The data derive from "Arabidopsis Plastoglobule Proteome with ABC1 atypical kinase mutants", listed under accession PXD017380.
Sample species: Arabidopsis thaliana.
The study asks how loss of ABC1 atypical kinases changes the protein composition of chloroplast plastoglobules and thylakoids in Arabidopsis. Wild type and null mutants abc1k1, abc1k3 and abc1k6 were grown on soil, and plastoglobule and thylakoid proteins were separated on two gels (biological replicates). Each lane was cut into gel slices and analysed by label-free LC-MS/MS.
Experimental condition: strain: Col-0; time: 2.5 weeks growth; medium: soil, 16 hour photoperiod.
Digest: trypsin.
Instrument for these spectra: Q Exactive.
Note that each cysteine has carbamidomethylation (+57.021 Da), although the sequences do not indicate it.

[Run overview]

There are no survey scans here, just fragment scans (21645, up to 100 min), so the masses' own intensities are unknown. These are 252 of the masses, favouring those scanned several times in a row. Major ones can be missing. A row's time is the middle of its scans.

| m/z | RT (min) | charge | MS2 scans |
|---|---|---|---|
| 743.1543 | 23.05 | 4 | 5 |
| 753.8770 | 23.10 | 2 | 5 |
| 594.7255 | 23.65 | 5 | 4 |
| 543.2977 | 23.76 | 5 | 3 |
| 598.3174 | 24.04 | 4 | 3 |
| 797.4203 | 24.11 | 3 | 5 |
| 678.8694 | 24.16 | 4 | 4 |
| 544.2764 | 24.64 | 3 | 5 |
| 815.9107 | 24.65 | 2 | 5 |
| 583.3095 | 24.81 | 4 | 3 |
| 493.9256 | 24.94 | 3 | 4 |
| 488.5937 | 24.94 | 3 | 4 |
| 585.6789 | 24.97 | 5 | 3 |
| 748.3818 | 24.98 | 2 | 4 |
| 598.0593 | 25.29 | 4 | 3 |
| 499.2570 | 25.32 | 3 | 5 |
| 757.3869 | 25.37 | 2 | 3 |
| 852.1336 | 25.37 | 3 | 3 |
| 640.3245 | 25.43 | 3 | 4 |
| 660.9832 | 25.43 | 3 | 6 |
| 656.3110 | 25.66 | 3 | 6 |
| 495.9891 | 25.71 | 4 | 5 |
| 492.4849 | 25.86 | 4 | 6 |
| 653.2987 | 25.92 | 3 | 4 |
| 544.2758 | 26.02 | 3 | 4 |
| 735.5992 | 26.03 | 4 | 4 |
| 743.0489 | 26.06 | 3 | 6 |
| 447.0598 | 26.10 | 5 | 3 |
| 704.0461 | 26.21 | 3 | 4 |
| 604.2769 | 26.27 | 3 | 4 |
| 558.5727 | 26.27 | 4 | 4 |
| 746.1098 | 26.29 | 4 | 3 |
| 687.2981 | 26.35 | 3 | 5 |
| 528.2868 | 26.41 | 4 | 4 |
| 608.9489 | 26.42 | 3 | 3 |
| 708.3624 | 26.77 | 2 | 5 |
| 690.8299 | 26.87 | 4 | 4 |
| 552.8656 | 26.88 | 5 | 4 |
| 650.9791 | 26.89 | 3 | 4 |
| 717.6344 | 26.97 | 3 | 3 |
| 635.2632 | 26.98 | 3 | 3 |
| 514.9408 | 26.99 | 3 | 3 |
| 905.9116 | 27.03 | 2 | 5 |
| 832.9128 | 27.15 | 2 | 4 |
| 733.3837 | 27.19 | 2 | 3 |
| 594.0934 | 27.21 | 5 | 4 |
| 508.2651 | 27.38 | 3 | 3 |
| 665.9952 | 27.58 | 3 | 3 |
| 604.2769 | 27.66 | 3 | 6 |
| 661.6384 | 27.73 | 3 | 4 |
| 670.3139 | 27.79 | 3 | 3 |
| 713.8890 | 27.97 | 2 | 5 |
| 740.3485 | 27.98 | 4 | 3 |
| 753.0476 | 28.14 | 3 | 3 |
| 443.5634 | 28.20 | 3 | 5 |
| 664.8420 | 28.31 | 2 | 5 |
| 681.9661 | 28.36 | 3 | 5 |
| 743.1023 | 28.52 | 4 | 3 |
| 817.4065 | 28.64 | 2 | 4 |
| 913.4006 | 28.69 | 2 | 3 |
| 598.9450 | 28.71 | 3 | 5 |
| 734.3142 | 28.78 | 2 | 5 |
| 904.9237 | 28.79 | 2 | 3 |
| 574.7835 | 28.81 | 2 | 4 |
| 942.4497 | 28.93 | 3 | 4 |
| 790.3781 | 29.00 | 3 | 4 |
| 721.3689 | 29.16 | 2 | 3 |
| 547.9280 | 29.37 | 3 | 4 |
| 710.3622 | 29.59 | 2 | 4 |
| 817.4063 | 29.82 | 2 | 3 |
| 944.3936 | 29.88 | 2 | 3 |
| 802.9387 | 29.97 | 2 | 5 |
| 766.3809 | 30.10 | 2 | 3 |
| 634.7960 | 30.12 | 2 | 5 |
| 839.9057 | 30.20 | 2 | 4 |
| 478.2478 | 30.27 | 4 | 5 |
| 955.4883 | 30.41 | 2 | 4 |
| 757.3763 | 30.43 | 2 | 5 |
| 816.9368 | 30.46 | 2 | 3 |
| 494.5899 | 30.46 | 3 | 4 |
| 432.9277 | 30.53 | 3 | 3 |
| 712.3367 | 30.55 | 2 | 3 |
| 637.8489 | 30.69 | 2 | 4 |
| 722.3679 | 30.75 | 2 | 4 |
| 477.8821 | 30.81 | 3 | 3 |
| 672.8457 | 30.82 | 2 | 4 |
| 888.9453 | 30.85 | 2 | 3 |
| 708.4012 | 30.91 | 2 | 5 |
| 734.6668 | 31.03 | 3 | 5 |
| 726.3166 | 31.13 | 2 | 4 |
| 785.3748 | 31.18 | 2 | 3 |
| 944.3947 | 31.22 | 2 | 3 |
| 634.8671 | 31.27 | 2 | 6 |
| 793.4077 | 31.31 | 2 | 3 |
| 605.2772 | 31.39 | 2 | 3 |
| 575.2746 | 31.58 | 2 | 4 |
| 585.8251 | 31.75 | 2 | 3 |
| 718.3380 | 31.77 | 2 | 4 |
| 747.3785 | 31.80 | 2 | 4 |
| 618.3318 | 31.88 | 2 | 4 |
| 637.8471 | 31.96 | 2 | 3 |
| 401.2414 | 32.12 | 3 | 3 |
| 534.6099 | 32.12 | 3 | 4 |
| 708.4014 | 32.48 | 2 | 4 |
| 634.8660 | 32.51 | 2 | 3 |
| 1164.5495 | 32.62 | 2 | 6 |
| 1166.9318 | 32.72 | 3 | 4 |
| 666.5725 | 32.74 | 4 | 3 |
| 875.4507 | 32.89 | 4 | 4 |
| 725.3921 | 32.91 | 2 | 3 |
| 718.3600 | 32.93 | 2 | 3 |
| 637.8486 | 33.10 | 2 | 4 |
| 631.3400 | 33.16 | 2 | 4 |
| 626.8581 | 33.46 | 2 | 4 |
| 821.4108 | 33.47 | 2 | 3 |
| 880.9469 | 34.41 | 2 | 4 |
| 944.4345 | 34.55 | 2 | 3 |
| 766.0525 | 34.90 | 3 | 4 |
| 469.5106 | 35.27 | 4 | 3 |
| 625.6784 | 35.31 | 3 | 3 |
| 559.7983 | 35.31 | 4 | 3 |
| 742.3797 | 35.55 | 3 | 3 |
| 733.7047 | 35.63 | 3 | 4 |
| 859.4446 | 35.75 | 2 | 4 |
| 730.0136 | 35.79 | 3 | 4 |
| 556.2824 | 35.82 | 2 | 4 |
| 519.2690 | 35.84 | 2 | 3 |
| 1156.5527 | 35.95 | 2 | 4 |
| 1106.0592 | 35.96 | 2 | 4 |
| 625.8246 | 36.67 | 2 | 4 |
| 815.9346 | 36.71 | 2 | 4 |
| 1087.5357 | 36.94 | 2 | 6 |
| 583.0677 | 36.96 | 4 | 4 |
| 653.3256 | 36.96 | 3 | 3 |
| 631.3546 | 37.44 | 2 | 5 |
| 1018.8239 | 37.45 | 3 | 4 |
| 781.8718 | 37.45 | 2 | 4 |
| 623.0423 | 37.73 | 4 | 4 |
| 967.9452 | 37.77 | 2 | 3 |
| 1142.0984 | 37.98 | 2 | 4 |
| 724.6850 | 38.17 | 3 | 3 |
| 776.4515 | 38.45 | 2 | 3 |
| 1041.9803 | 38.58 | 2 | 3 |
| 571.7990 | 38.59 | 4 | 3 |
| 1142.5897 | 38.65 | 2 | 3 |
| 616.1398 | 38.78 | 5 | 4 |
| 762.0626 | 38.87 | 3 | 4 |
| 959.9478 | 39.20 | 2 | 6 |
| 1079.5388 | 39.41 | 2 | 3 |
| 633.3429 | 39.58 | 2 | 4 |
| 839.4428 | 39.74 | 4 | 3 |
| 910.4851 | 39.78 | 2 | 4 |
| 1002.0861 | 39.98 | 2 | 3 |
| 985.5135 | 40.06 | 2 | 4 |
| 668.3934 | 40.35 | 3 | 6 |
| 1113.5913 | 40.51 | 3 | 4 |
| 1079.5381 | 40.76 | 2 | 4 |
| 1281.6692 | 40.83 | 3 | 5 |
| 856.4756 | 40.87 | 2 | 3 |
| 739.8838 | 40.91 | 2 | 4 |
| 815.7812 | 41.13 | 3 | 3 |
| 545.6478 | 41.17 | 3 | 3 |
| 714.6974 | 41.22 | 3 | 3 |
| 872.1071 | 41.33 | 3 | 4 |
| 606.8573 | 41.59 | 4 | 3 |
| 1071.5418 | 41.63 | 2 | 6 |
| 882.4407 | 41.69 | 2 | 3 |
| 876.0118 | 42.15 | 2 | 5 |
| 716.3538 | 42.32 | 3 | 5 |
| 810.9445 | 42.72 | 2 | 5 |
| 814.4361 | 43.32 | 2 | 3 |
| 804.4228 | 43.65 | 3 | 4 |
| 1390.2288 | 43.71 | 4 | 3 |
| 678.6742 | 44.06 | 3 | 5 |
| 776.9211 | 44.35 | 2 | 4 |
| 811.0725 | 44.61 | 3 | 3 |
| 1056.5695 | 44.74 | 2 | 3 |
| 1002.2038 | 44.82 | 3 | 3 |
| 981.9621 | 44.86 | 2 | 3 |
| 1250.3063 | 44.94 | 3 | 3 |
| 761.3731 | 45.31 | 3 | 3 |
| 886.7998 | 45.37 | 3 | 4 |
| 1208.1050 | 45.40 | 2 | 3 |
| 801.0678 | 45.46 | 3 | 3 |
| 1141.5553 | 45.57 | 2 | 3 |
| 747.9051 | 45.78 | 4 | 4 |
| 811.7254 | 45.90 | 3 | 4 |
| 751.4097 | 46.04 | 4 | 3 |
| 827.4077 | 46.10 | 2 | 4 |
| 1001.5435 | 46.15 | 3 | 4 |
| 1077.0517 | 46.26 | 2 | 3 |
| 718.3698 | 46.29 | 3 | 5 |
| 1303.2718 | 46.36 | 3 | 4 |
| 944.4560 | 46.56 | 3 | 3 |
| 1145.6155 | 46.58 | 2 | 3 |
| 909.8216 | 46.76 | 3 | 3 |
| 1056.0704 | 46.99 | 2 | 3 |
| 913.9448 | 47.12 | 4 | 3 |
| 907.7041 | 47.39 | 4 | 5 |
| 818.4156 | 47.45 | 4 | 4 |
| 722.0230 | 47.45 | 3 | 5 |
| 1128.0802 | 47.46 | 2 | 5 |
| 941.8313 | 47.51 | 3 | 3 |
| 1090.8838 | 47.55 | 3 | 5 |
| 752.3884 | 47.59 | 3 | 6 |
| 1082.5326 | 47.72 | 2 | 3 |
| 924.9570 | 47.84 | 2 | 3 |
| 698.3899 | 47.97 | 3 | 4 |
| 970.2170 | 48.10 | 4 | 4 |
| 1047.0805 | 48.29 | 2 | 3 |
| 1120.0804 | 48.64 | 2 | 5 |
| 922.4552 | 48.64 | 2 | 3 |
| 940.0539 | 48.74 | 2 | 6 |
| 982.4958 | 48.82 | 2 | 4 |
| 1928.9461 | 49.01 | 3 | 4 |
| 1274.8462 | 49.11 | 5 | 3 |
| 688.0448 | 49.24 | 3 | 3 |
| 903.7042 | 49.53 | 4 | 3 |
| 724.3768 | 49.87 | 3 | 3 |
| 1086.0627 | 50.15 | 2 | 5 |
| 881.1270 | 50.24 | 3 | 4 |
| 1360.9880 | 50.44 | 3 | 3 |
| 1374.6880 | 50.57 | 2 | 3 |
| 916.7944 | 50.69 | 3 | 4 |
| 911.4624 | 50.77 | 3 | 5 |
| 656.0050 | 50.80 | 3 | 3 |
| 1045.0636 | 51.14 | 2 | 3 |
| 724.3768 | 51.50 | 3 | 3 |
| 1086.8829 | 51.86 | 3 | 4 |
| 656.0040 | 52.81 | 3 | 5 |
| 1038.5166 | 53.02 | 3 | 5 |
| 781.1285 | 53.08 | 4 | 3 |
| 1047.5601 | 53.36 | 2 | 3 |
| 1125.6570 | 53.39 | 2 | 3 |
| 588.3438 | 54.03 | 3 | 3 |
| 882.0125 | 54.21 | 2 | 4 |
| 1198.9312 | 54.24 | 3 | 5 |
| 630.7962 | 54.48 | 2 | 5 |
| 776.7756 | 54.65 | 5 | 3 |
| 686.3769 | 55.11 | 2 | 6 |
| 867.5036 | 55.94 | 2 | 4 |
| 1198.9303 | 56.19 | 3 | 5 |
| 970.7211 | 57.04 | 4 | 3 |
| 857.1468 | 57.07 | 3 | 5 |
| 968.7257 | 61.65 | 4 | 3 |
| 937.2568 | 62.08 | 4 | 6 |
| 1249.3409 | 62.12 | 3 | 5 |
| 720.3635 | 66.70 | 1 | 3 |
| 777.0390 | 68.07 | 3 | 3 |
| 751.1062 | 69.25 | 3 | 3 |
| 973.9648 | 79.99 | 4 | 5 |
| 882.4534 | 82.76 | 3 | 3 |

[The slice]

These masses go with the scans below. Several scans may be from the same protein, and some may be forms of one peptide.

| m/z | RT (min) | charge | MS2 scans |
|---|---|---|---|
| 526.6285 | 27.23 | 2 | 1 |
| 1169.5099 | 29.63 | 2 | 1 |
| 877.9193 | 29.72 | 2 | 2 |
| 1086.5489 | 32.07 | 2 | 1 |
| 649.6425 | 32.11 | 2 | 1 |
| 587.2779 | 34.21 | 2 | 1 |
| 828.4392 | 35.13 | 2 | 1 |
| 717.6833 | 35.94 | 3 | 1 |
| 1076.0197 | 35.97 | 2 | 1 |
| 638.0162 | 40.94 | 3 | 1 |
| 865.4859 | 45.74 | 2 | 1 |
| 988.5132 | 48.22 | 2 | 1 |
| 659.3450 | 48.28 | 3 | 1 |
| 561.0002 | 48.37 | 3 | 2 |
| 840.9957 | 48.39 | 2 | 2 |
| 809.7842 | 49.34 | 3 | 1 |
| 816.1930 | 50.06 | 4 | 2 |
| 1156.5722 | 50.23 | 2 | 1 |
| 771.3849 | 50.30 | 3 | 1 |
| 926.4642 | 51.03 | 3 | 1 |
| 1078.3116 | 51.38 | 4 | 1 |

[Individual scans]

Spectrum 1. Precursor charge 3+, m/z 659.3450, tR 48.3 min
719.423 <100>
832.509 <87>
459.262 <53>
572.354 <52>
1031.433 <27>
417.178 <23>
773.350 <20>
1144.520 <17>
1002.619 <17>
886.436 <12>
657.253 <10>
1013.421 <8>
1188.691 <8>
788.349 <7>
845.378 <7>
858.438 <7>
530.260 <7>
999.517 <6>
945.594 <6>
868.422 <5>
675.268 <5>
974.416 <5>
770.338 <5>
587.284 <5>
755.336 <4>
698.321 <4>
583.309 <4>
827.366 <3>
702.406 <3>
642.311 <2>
Possible identities: {"EEPFGDLGEGILFLGNLR": "high"}
Peak annotations: 417.18 is internal-PFGD; 459.26 is y4; 530.26 is internal-PFGDL; 572.35 is y5; 587.28 is internal-PFGDLG; 657.25 is b6-H2O; 675.27 is b6; 702.41 is y6-NH3; 719.42 is y6; 770.34 is b7-H2O; 788.35 is b7; 827.37 is b8-H2O; 832.51 is y7; 845.38 is b8; 945.59 is y8; 974.42 is b9; 1002.62 is y9; 1013.42 is b10-H2O; 1031.43 is b10; 1144.52 is b11; 1188.69 is y11

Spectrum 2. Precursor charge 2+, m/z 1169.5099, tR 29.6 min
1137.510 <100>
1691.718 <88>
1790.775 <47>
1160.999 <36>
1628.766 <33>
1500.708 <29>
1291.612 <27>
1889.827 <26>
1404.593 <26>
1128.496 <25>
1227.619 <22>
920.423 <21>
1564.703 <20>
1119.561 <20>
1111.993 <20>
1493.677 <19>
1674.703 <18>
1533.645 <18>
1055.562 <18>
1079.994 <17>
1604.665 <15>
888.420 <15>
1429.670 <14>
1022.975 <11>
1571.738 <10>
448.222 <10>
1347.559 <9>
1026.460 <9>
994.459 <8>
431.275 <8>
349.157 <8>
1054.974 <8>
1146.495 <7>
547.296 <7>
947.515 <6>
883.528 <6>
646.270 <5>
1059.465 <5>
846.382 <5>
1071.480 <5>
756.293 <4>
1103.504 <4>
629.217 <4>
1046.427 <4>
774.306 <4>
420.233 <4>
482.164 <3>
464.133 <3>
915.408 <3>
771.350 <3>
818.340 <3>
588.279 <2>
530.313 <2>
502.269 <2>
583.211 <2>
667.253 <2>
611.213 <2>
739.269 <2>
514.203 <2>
Possible identities: {"DNGPDFGAASDGDGDRNM(+15.99)VLGNK": "fairly high"}
Peak annotations: 629.22 is b6-NH3; 756.29 is b8-H2O; 774.31 is b8; 888.42 is y18-CH4SO++; 920.42 is y18++; 947.52 is y8; 994.46 is y20-CH4SO++; 1022.98 is y21-CH4SO++; 1026.46 is y20++; 1054.97 is y21++; 1055.56 is y10-CH4SO; 1079.99 is y22-CH4SO++; 1111.99 is y22++; 1119.56 is y10; 1137.51 is parent-CH4SO++; 1161.00 is parent-NH3++; 1227.62 is y12-CH4SO; 1291.61 is y12; 1429.67 is y14-CH4SO; 1493.68 is y14; 1500.71 is y15-CH4SO; 1564.70 is y15; 1571.74 is y16-CH4SO; 1628.77 is y17-CH4SO
Likely co-fragmented peptide: AYNVVVSAEGSNSGSGSSSSEAYK (2+), giving 448.22 is b4; 771.35 is y7; 915.41 is y9; 1059.47 is y11; 1146.50 is y12; 1404.59 is y15; 1533.65 is y16; 1604.67 is y17; 1790.78 is y19

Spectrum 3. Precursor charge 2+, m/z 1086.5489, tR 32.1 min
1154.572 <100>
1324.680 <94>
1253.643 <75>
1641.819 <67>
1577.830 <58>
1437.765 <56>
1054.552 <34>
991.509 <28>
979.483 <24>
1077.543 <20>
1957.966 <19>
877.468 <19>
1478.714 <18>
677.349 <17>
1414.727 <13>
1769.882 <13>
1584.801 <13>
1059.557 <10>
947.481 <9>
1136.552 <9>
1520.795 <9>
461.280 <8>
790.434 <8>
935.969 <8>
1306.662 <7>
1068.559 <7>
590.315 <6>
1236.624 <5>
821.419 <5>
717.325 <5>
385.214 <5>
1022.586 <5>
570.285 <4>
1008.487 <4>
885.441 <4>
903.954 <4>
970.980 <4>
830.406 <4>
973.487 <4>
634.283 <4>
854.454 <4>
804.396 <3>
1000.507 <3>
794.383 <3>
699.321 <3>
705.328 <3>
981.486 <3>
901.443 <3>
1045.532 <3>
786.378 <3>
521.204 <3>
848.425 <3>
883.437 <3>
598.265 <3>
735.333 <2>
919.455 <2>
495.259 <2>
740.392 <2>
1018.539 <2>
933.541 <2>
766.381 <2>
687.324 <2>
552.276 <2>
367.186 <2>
Possible identities: {"TISTQGM(+15.99)LAVYNSLSEEGKK": "high"}
Peak annotations: 385.21 is b4-H2O; 461.28 is y4; 570.29 is b6-H2O; 590.32 is y5; 677.35 is y6; 717.33 is b7-H2O; 735.33 is b7; 790.43 is y7; 821.42 is y15++; 830.41 is b8-H2O; 848.43 is b8; 877.47 is y8; 885.44 is y16++; 901.44 is b9-H2O; 919.46 is b9; 935.97 is y17++; 947.48 is y18-CH4SO++; 970.98 is y18-NH3++; 979.48 is y18++; 991.51 is y9; 1000.51 is b10-H2O; 1018.54 is b10; 1054.55 is parent-CH4SO++; 1077.54 is parent-H2O++; 1136.55 is y10-H2O; 1154.57 is y10; 1236.62 is y11-NH3; 1253.64 is y11; 1306.66 is y12-H2O; 1324.68 is y12; 1437.77 is y13; 1478.71 is b14-NH3; 1520.80 is y14-CH4SO; 1577.83 is y15-CH4SO; 1584.80 is y14; 1641.82 is y15; 1769.88 is y16; 1957.97 is y18

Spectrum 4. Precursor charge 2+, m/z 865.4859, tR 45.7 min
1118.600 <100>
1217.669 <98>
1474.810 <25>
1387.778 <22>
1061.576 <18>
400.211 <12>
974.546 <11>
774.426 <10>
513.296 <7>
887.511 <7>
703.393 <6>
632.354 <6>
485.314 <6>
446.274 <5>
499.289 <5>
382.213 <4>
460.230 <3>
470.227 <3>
Possible identities: {"AAISGIVGSSLAAWITGR": "high"}
Peak annotations: 382.21 is b5-H2O; 446.27 is y4; 632.35 is y5; 703.39 is y6; 774.43 is y7; 887.51 is y8; 974.55 is y9; 1061.58 is y10; 1118.60 is y11; 1217.67 is y12; 1387.78 is y14; 1474.81 is y15

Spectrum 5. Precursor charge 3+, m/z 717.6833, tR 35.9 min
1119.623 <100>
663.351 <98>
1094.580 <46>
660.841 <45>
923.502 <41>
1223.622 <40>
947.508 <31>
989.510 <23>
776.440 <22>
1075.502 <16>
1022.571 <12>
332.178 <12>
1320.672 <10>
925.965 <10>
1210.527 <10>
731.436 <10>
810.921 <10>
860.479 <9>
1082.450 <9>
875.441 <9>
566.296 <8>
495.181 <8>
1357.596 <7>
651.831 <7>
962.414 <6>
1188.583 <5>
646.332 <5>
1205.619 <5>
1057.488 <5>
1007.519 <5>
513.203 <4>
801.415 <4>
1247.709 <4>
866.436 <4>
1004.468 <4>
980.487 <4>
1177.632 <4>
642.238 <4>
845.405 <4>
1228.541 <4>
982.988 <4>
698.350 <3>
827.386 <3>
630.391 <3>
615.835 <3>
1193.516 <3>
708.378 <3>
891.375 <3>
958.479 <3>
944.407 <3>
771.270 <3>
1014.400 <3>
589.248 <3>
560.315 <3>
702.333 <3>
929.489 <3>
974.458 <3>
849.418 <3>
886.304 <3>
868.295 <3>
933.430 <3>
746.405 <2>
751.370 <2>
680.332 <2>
Possible identities: {"EGNTEEEDKPVFLPYDLR": "high"}
Peak annotations: 332.18 is y5++; 560.32 is y9++; 566.30 is y4; 642.24 is b6-H2O; 663.35 is y5; 746.41 is y12++; 776.44 is y6; 810.92 is y13++; 866.44 is y14-H2O++; 875.44 is y14++; 886.30 is b8-H2O; 923.50 is y7; 925.97 is y15++; 982.99 is y16++; 1014.40 is b9-H2O; 1022.57 is y8; 1119.62 is y9; 1210.53 is b11-H2O; 1228.54 is b11; 1247.71 is y10; 1357.60 is b12-H2O
Likely co-fragmented peptide: LPEFSETEAALVK (2+), giving 731.44 is y7; 860.48 is y8; 933.43 is b8; 947.51 is y9; 1075.50 is b10; 1094.58 is y10; 1188.58 is b11; 1223.62 is y11; 1320.67 is y12

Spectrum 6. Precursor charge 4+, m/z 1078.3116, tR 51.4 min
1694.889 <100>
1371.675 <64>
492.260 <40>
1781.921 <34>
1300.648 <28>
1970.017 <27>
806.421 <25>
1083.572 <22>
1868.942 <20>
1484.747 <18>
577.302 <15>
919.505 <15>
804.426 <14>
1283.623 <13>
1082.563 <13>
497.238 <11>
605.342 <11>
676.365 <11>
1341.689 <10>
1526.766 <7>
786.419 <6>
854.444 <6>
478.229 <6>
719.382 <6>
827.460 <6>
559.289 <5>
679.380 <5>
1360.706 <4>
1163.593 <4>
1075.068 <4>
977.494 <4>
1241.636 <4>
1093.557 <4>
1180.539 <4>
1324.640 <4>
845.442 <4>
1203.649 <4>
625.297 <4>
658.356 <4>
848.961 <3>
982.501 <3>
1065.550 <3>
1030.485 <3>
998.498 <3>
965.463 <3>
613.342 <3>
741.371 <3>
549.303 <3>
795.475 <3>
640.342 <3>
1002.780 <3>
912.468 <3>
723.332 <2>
Possible identities: {"TTFQVVQPINGDPFIGSLETPVTSSPLIAW(+31.99)YLSNLPGYR": "low"}
Peak annotations: 478.23 is b4; 492.26 is y4; 497.24 is internal-PINGD; 549.30 is a5; 559.29 is b5-H2O; 577.30 is b5; 605.34 is y5; 658.36 is b6-H2O; 676.37 is b6; 719.38 is y6; 786.42 is b7-H2O; 804.43 is b7; 806.42 is y7; 919.51 is y8; 1065.55 is y9-NH3; 1075.07 is y19-NH3++; 1082.56 is y9; 1083.57 is y19++; 1283.62 is b12-NH3; 1300.65 is b12; 1371.68 is y11; 1484.75 is y12; 1526.77 is b14-H2O; 1694.89 is y14; 1781.92 is y15; 1868.94 is y16; 1970.02 is y17

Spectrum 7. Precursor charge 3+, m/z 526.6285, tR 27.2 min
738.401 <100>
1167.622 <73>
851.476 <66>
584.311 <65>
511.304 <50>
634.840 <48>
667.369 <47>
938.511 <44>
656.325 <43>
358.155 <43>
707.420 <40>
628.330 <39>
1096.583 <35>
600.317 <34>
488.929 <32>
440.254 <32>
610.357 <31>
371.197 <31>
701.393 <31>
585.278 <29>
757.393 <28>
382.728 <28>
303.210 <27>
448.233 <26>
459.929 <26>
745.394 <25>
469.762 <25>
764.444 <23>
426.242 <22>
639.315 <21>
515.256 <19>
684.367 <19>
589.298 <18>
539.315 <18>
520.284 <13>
Possible identities: {"IPTATSGVSGPVGGLHK": "fairly high"}
Peak annotations: 382.73 is y8++; 426.24 is y9++; 511.30 is y5; 610.36 is y6; 628.33 is b7; 684.37 is y15++; 707.42 is y7; 764.44 is y8; 851.48 is y9

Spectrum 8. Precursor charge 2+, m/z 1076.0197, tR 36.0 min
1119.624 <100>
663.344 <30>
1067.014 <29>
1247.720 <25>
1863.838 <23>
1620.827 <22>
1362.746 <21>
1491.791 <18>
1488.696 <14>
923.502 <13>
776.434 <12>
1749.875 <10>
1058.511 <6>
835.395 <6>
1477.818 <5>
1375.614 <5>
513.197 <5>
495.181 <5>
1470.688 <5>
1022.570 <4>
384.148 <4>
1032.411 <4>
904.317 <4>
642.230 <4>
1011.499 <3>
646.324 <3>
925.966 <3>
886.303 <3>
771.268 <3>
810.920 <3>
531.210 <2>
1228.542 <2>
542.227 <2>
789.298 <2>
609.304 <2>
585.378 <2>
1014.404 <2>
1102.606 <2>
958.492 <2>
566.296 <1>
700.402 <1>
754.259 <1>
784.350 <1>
The same neutral mass as scan 5, at another charge and at about the same time. The peaks in common include scan 5's y5, y6, y7, y8, y9, y10, y13++ and y15++.
Possible identities: {"EGNTEEEDKPVFLPYDLR": "high"}
Peak annotations: 513.20 is b5-H2O; 531.21 is b5; 566.30 is y4; 646.32 is y5-NH3; 663.34 is y5; 776.43 is y6; 789.30 is b7; 810.92 is y13++; 886.30 is b8-H2O; 904.32 is b8; 923.50 is y7; 925.97 is y15++; 1011.50 is y17++; 1014.40 is b9-H2O; 1022.57 is y8; 1032.41 is b9; 1067.01 is parent-H2O++; 1102.61 is y9-NH3; 1119.62 is y9; 1228.54 is b11; 1247.72 is y10; 1362.75 is y11; 1375.61 is b12; 1470.69 is b13-H2O; 1488.70 is b13; 1491.79 is y12; 1620.83 is y13; 1749.88 is y14; 1863.84 is b16

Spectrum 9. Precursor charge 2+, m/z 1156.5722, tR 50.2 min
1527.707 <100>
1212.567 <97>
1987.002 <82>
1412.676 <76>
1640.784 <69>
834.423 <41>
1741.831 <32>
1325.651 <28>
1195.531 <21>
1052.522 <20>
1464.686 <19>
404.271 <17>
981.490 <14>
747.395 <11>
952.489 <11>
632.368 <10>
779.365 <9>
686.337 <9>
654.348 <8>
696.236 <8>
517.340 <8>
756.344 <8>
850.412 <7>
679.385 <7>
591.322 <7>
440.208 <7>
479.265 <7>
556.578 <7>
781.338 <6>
Possible identities: {"TLIENTLDSICAFSDDIISGK": "high"}
Peak annotations: 517.34 is y5; 632.37 is y6; 654.35 is b6-H2O; 747.40 is y7; 834.42 is y8; 981.49 is y9; 1052.52 is y10; 1195.53 is y11-NH3; 1212.57 is y11; 1325.65 is y12; 1412.68 is y13; 1527.71 is y14; 1640.78 is y15; 1741.83 is y16

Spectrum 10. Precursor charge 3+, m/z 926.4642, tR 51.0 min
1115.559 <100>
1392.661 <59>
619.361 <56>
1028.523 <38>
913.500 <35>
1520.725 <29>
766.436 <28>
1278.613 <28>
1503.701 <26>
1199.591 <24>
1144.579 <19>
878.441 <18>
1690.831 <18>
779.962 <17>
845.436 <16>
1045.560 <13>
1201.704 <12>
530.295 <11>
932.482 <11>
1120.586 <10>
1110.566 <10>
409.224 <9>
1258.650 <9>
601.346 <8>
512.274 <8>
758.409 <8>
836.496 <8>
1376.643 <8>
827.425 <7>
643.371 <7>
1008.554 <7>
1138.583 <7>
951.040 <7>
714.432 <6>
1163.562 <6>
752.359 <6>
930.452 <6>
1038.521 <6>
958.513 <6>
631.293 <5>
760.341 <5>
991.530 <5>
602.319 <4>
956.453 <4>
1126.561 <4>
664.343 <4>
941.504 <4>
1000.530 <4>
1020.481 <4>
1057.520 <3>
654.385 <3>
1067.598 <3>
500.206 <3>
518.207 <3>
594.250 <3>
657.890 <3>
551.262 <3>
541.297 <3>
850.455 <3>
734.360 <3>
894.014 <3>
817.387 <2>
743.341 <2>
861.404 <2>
Possible identities: {"TLISDISDIEGIQNYSDFFPLFSR": "high"}
Peak annotations: 409.22 is y3; 512.27 is b5-H2O; 601.35 is y5-H2O; 619.36 is y5; 643.37 is b6; 752.36 is y12-NH3++; 766.44 is y6; 827.43 is b8-H2O; 845.44 is b8; 913.50 is y7; 958.51 is b9; 1028.52 is y8; 1115.56 is y9; 1126.56 is b11-H2O; 1144.58 is b11; 1278.61 is y10; 1392.66 is y11; 1503.70 is y12-NH3; 1520.73 is y12; 1690.83 is y14

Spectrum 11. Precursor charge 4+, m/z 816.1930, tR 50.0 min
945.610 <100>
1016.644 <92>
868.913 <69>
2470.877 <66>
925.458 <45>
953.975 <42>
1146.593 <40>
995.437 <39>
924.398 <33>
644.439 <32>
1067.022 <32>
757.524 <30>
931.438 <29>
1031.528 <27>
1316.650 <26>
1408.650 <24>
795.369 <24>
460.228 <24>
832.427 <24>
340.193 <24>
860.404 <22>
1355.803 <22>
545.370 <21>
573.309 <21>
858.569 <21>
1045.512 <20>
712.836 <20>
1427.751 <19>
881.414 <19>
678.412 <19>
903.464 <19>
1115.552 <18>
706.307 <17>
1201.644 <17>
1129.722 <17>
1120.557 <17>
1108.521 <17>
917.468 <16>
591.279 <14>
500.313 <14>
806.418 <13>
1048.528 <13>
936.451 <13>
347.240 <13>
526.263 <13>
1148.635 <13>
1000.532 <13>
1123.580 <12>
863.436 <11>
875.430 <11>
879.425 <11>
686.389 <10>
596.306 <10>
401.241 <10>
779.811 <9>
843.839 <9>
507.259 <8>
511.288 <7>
Possible identities: {"FIDNTDPAGIDHQIAQLGPELASTLVVVISK": "fairly high"}
Peak annotations: 401.24 is internal-STLV; 500.31 is y10-NH3++; 545.37 is y5; 591.28 is b5; 644.44 is y6; 678.41 is y13++; 706.31 is b6; 712.84 is b13++; 757.52 is y7; 858.57 is y8; 860.40 is b16-NH3++; 868.91 is b16++; 925.46 is b17++; 931.44 is b9; 945.61 is y9; 953.98 is b18++; 1016.64 is y10; 1067.02 is b20++; 1123.58 is b21++; 1129.72 is y11; 1355.80 is y13

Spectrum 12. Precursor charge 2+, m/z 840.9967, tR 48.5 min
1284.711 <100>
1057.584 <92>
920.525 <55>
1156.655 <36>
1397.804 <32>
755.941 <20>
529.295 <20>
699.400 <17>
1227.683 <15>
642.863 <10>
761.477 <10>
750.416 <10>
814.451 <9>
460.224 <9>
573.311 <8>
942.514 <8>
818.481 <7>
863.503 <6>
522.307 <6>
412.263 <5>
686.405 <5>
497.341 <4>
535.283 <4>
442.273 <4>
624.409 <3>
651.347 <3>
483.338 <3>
Possible identities: {"GILLGAVHGIVESLFR": "high"}
Peak annotations: 522.31 is y4; 529.30 is y9++; 624.41 is b7; 642.86 is y12++; 651.35 is y5; 699.40 is y13++; 750.42 is y6; 755.94 is y14++; 761.48 is b8; 818.48 is b9; 863.50 is y7; 920.53 is y8; 1057.58 is y9; 1156.66 is y10; 1227.68 is y11; 1284.71 is y12; 1397.80 is y13

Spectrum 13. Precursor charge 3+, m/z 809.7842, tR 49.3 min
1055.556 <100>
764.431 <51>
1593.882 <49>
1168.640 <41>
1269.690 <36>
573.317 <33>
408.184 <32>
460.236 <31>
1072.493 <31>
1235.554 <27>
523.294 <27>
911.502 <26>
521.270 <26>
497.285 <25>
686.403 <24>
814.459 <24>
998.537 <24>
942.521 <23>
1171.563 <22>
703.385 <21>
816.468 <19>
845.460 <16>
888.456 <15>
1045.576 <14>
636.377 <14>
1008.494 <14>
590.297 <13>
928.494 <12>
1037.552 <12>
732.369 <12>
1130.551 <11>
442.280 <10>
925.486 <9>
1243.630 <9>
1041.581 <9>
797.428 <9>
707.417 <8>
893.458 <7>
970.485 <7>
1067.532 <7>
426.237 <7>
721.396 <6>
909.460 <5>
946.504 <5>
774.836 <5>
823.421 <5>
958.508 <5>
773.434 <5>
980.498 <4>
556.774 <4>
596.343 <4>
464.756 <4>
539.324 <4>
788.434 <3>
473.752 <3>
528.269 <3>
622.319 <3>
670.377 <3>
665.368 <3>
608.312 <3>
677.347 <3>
Possible identities: {"LSIPYFIPNITLGSFGAITQFK": "high"}
Peak annotations: 426.24 is internal-PNIT; 523.29 is y4; 539.32 is internal-PNITL; 596.34 is internal-PNITLG; 636.38 is y5; 703.39 is b6-H2O; 707.42 is y6; 721.40 is b6; 764.43 is y7; 788.43 is y15-H2O++; 797.43 is y15++; 816.47 is b7-H2O; 845.46 is y16-NH3++; 911.50 is y8; 998.54 is y9; 1037.55 is y10-H2O; 1045.58 is b9; 1055.56 is y10; 1168.64 is y11; 1269.69 is y12; 1593.88 is y15

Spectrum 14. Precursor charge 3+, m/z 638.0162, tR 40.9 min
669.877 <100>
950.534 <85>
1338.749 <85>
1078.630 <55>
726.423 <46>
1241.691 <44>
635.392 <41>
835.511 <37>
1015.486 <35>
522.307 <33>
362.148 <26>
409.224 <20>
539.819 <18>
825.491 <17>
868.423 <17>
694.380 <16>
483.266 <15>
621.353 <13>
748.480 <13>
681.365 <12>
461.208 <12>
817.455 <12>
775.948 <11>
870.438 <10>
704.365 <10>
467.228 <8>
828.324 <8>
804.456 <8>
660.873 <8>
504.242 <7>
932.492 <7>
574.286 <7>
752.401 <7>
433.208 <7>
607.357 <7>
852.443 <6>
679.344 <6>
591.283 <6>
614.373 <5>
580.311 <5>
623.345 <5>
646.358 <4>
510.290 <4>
Possible identities: {"DM(+15.99)VVLPYKDSLLLFSR": "high"}
Peak annotations: 409.22 is y3; 461.21 is b4; 522.31 is y4; 539.82 is y9++; 574.29 is b5; 591.28 is internal-PYKDS; 621.35 is y10++; 635.39 is y5; 660.87 is y11-H2O++; 669.88 is y11++; 704.37 is internal-PYKDSL; 726.42 is y12++; 748.48 is y6; 775.95 is y13++; 825.49 is y14++; 835.51 is y7; 950.53 is y8; 1078.63 is y9; 1241.69 is y10; 1338.75 is y11

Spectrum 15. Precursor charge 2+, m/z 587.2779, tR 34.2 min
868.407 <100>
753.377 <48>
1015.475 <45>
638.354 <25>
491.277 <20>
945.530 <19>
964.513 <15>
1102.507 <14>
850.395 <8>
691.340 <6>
Possible identities: {"ASFDDFSSGLK": "high"}
Peak annotations: 638.35 is y6; 753.38 is y7; 850.40 is y8-H2O; 868.41 is y8; 1015.48 is y9; 1102.51 is y10

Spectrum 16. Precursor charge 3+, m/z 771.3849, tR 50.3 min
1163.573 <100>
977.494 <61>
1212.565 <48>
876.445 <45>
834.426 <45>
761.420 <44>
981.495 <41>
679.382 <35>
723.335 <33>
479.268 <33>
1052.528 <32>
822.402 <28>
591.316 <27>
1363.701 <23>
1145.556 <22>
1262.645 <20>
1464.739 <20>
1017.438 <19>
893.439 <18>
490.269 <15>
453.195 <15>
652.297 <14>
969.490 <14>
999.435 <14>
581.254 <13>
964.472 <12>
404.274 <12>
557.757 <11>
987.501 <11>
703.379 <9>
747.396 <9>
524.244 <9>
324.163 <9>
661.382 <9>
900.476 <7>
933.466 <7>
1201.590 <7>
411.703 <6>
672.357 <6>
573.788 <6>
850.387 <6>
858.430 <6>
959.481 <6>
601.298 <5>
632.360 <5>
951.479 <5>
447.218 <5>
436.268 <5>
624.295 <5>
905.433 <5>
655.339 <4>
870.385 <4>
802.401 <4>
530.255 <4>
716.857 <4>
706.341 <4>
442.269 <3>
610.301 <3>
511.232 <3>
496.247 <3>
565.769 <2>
Same neutral mass as scan 9, at another charge and at about the same time. Shared peaks include scan 9's y6, y7, y8, y9, y10 and y11.
Possible identities: {"TLIENTLDSICAFSDDIISGK": "fairly high"}
Peak annotations: 632.36 is y6; 655.34 is b6-NH3; 672.36 is b6; 747.40 is y7; 834.43 is y8; 900.48 is b8; 964.47 is y9-NH3; 969.49 is b9-H2O; 981.50 is y9; 987.50 is b9; 1052.53 is y10; 1212.57 is y11

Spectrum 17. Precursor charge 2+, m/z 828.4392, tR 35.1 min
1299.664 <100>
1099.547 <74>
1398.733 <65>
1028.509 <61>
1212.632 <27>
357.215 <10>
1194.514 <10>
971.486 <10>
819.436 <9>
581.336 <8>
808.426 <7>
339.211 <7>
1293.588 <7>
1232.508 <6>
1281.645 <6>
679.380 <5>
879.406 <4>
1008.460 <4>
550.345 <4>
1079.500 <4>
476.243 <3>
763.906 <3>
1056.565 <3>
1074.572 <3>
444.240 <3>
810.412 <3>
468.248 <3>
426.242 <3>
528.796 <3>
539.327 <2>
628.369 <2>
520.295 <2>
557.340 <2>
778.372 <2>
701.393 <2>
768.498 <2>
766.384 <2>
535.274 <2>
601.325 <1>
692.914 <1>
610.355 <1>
Possible identities: {"EKVSLAGYEEYIVR": "high"}
Peak annotations: 357.22 is b3; 610.36 is b6-H2O; 628.37 is b6; 679.38 is y5; 808.43 is y6; 819.44 is parent-H2O++; 971.49 is y7; 1028.51 is y8; 1099.55 is y9; 1212.63 is y10; 1281.65 is y11-H2O; 1299.66 is y11; 1398.73 is y12

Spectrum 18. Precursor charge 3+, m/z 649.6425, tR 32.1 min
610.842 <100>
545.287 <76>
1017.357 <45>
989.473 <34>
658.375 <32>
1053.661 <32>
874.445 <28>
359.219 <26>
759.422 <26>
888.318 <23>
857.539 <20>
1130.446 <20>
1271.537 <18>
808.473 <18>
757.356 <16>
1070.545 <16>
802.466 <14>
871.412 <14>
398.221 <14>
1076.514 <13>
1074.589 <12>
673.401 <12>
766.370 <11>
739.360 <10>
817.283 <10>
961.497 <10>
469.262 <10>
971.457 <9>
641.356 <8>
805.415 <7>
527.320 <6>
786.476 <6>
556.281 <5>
Possible identities: {"LFHASSNNSDDTLWSPR": "high"}
Peak annotations: 398.22 is b3; 469.26 is b4; 545.29 is y4; 556.28 is b5; 641.36 is y5-NH3; 658.38 is y5; 739.36 is b7-H2O; 757.36 is b7; 759.42 is y6; 871.41 is b8; 874.45 is y7; 971.46 is y8-H2O; 989.47 is y8; 1076.51 is y9; 1271.54 is b12-H2O

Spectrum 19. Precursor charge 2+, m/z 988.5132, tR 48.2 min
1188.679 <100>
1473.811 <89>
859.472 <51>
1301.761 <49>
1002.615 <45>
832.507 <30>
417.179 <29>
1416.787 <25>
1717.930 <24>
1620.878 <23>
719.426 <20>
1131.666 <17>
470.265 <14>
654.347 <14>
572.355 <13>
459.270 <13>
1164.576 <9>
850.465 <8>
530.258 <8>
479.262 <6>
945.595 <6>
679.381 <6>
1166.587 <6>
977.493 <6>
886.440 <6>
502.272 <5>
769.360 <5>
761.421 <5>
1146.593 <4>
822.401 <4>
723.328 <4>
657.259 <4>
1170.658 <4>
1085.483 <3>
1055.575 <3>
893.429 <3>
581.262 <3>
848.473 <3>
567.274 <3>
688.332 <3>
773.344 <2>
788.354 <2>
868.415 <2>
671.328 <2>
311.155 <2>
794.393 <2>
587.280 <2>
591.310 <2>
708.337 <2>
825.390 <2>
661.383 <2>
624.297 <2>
The same neutral mass as scan 1, in a different charge state and at about the same time. The peaks in common include scan 1's b7, y4, y5, y6, y7, y8, y9 and y11.
Possible identities: {"EEPFGDLGEGILFLGNLR": "high"}
Peak annotations: 417.18 is internal-PFGD; 459.27 is y4; 572.36 is y5; 657.26 is b6-H2O; 719.43 is y6; 788.35 is b7; 832.51 is y7; 850.47 is y16-H2O++; 859.47 is y16++; 945.60 is y8; 1002.62 is y9; 1131.67 is y10; 1170.66 is y11-H2O; 1188.68 is y11; 1301.76 is y12; 1416.79 is y13; 1473.81 is y14; 1620.88 is y15; 1717.93 is y16

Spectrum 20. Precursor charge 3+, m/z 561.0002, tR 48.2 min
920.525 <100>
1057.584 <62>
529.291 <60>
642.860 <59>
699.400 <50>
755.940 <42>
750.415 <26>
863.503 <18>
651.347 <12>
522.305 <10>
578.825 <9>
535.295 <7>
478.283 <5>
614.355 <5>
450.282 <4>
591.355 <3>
Same neutral mass as scan 12, in a different charge state and at about the same time. Shared peaks include that scan's y6, y7, y8, y9, y9++, y12++, y13++ and y14++.
Possible identities: {"GILLGAVHGIVESLFR": "high"}
Peak annotations: 522.31 is y4; 529.29 is y9++; 578.83 is y10++; 614.36 is y11++; 642.86 is y12++; 651.35 is y5; 699.40 is y13++; 750.42 is y6; 755.94 is y14++; 863.50 is y7; 920.53 is y8; 1057.58 is y9

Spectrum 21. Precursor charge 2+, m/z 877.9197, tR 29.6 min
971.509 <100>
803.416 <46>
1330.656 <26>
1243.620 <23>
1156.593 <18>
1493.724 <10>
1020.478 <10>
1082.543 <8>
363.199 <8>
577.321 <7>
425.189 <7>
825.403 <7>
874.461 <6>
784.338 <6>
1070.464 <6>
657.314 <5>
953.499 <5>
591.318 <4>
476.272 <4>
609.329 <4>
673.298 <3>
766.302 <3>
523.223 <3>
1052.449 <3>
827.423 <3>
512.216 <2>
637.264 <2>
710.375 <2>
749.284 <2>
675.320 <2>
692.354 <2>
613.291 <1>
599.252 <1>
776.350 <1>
Possible identities: {"FNYSSGQPAPETITDK": "high"}
Peak annotations: 425.19 is b3; 476.27 is y4; 512.22 is b4; 577.32 is y5; 599.25 is b5; 609.33 is internal-PAPETI; 657.31 is y13-NH3++; 784.34 is b7; 803.42 is y7; 874.46 is y8; 953.50 is y9-H2O; 971.51 is y9; 1082.54 is y10-NH3; 1156.59 is y11; 1243.62 is y12; 1330.66 is y13; 1493.72 is y14

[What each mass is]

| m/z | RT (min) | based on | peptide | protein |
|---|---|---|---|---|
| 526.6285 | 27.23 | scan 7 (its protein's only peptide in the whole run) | IPTATSGVSGPVGGLHK | ASIL2 (rests on one peptide) |
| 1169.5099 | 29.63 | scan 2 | DNGPDFGAASDGDGDRNM(+15.99)VLGNK | PGMP |
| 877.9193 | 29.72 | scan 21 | FNYSSGQPAPETITDK | PGMP |
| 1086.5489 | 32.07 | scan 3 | TISTQGM(+15.99)LAVYNSLSEEGKK | At3g58610 |
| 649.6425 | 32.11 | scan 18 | LFHASSNNSDDTLWSPR | Expressed protein (O80503) |
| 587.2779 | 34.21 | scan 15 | ASFDDFSSGLK | hypothetical protein (A0A7G2ESL0) |
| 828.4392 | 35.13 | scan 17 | EKVSLAGYEEYIVR | At3g58610 |
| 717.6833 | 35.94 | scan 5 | EGNTEEEDKPVFLPYDLR | Expressed protein (O80503) |
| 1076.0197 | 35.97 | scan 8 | EGNTEEEDKPVFLPYDLR | Expressed protein (O80503) |
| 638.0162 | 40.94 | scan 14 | DM(+15.99)VVLPYKDSLLLFSR | PGI1 |
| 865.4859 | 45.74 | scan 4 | AAISGIVGSSLAAWITGR | Expressed protein (O80503) |
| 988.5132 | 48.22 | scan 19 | EEPFGDLGEGILFLGNLR | EGY1 |
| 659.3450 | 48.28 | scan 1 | EEPFGDLGEGILFLGNLR | EGY1 |
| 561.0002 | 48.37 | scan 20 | GILLGAVHGIVESLFR | At3g58610 |
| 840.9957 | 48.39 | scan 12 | GILLGAVHGIVESLFR | At3g58610 |
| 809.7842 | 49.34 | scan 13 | LSIPYFIPNITLGSFGAITQFK | EGY1 |
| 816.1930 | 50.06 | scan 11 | FIDNTDPAGIDHQIAQLGPELASTLVVVISK | PGI1 |
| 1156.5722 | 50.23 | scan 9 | TLIENTLDSICAFSDDIISGK | PGI1 |
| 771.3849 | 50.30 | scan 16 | TLIENTLDSICAFSDDIISGK | PGI1 |
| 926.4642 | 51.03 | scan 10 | TLISDISDIEGIQNYSDFFPLFSR | CYP706A1 |
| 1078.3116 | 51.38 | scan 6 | TTFQVVQPINGDPFIGSLETPVTSSPLIAW(+31.99)YLSNLPGYR (only a guess) | PSAL, if the peptide is right |

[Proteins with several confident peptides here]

- Scans 1, 13 and 19: 2 peptides of Probable zinc metalloprotease EGY1, chloroplastic (EGY1, Q949Y5). These scans cover residues 162-179 and 326-347 of its 548 residues.
- Scans 2 and 21: 2 peptides of Phosphoglucomutase, chloroplastic (PGMP, Q9SCY0). These scans cover residues 195-210 and 336-358 of its 623 residues.
- Scans 3, 12, 17 and 20: 3 peptides of Ketol-acid reductoisomerase, chloroplastic (At3g58610, Q05758). These scans cover residues 90-103, 315-330 and 357-376 of its 591 residues.
- Scans 4, 5, 8 and 18: 3 peptides of Expressed protein (At2g44640, O80503). These scans cover residues 273-290, 296-313 and 368-384 of its 451 residues.
- Scans 9, 11, 14 and 16: 3 peptides of Glucose-6-phosphate isomerase 1, chloroplastic (PGI1, Q8H103). These scans cover residues 153-173, 217-247 and 369-384 of its 613 residues.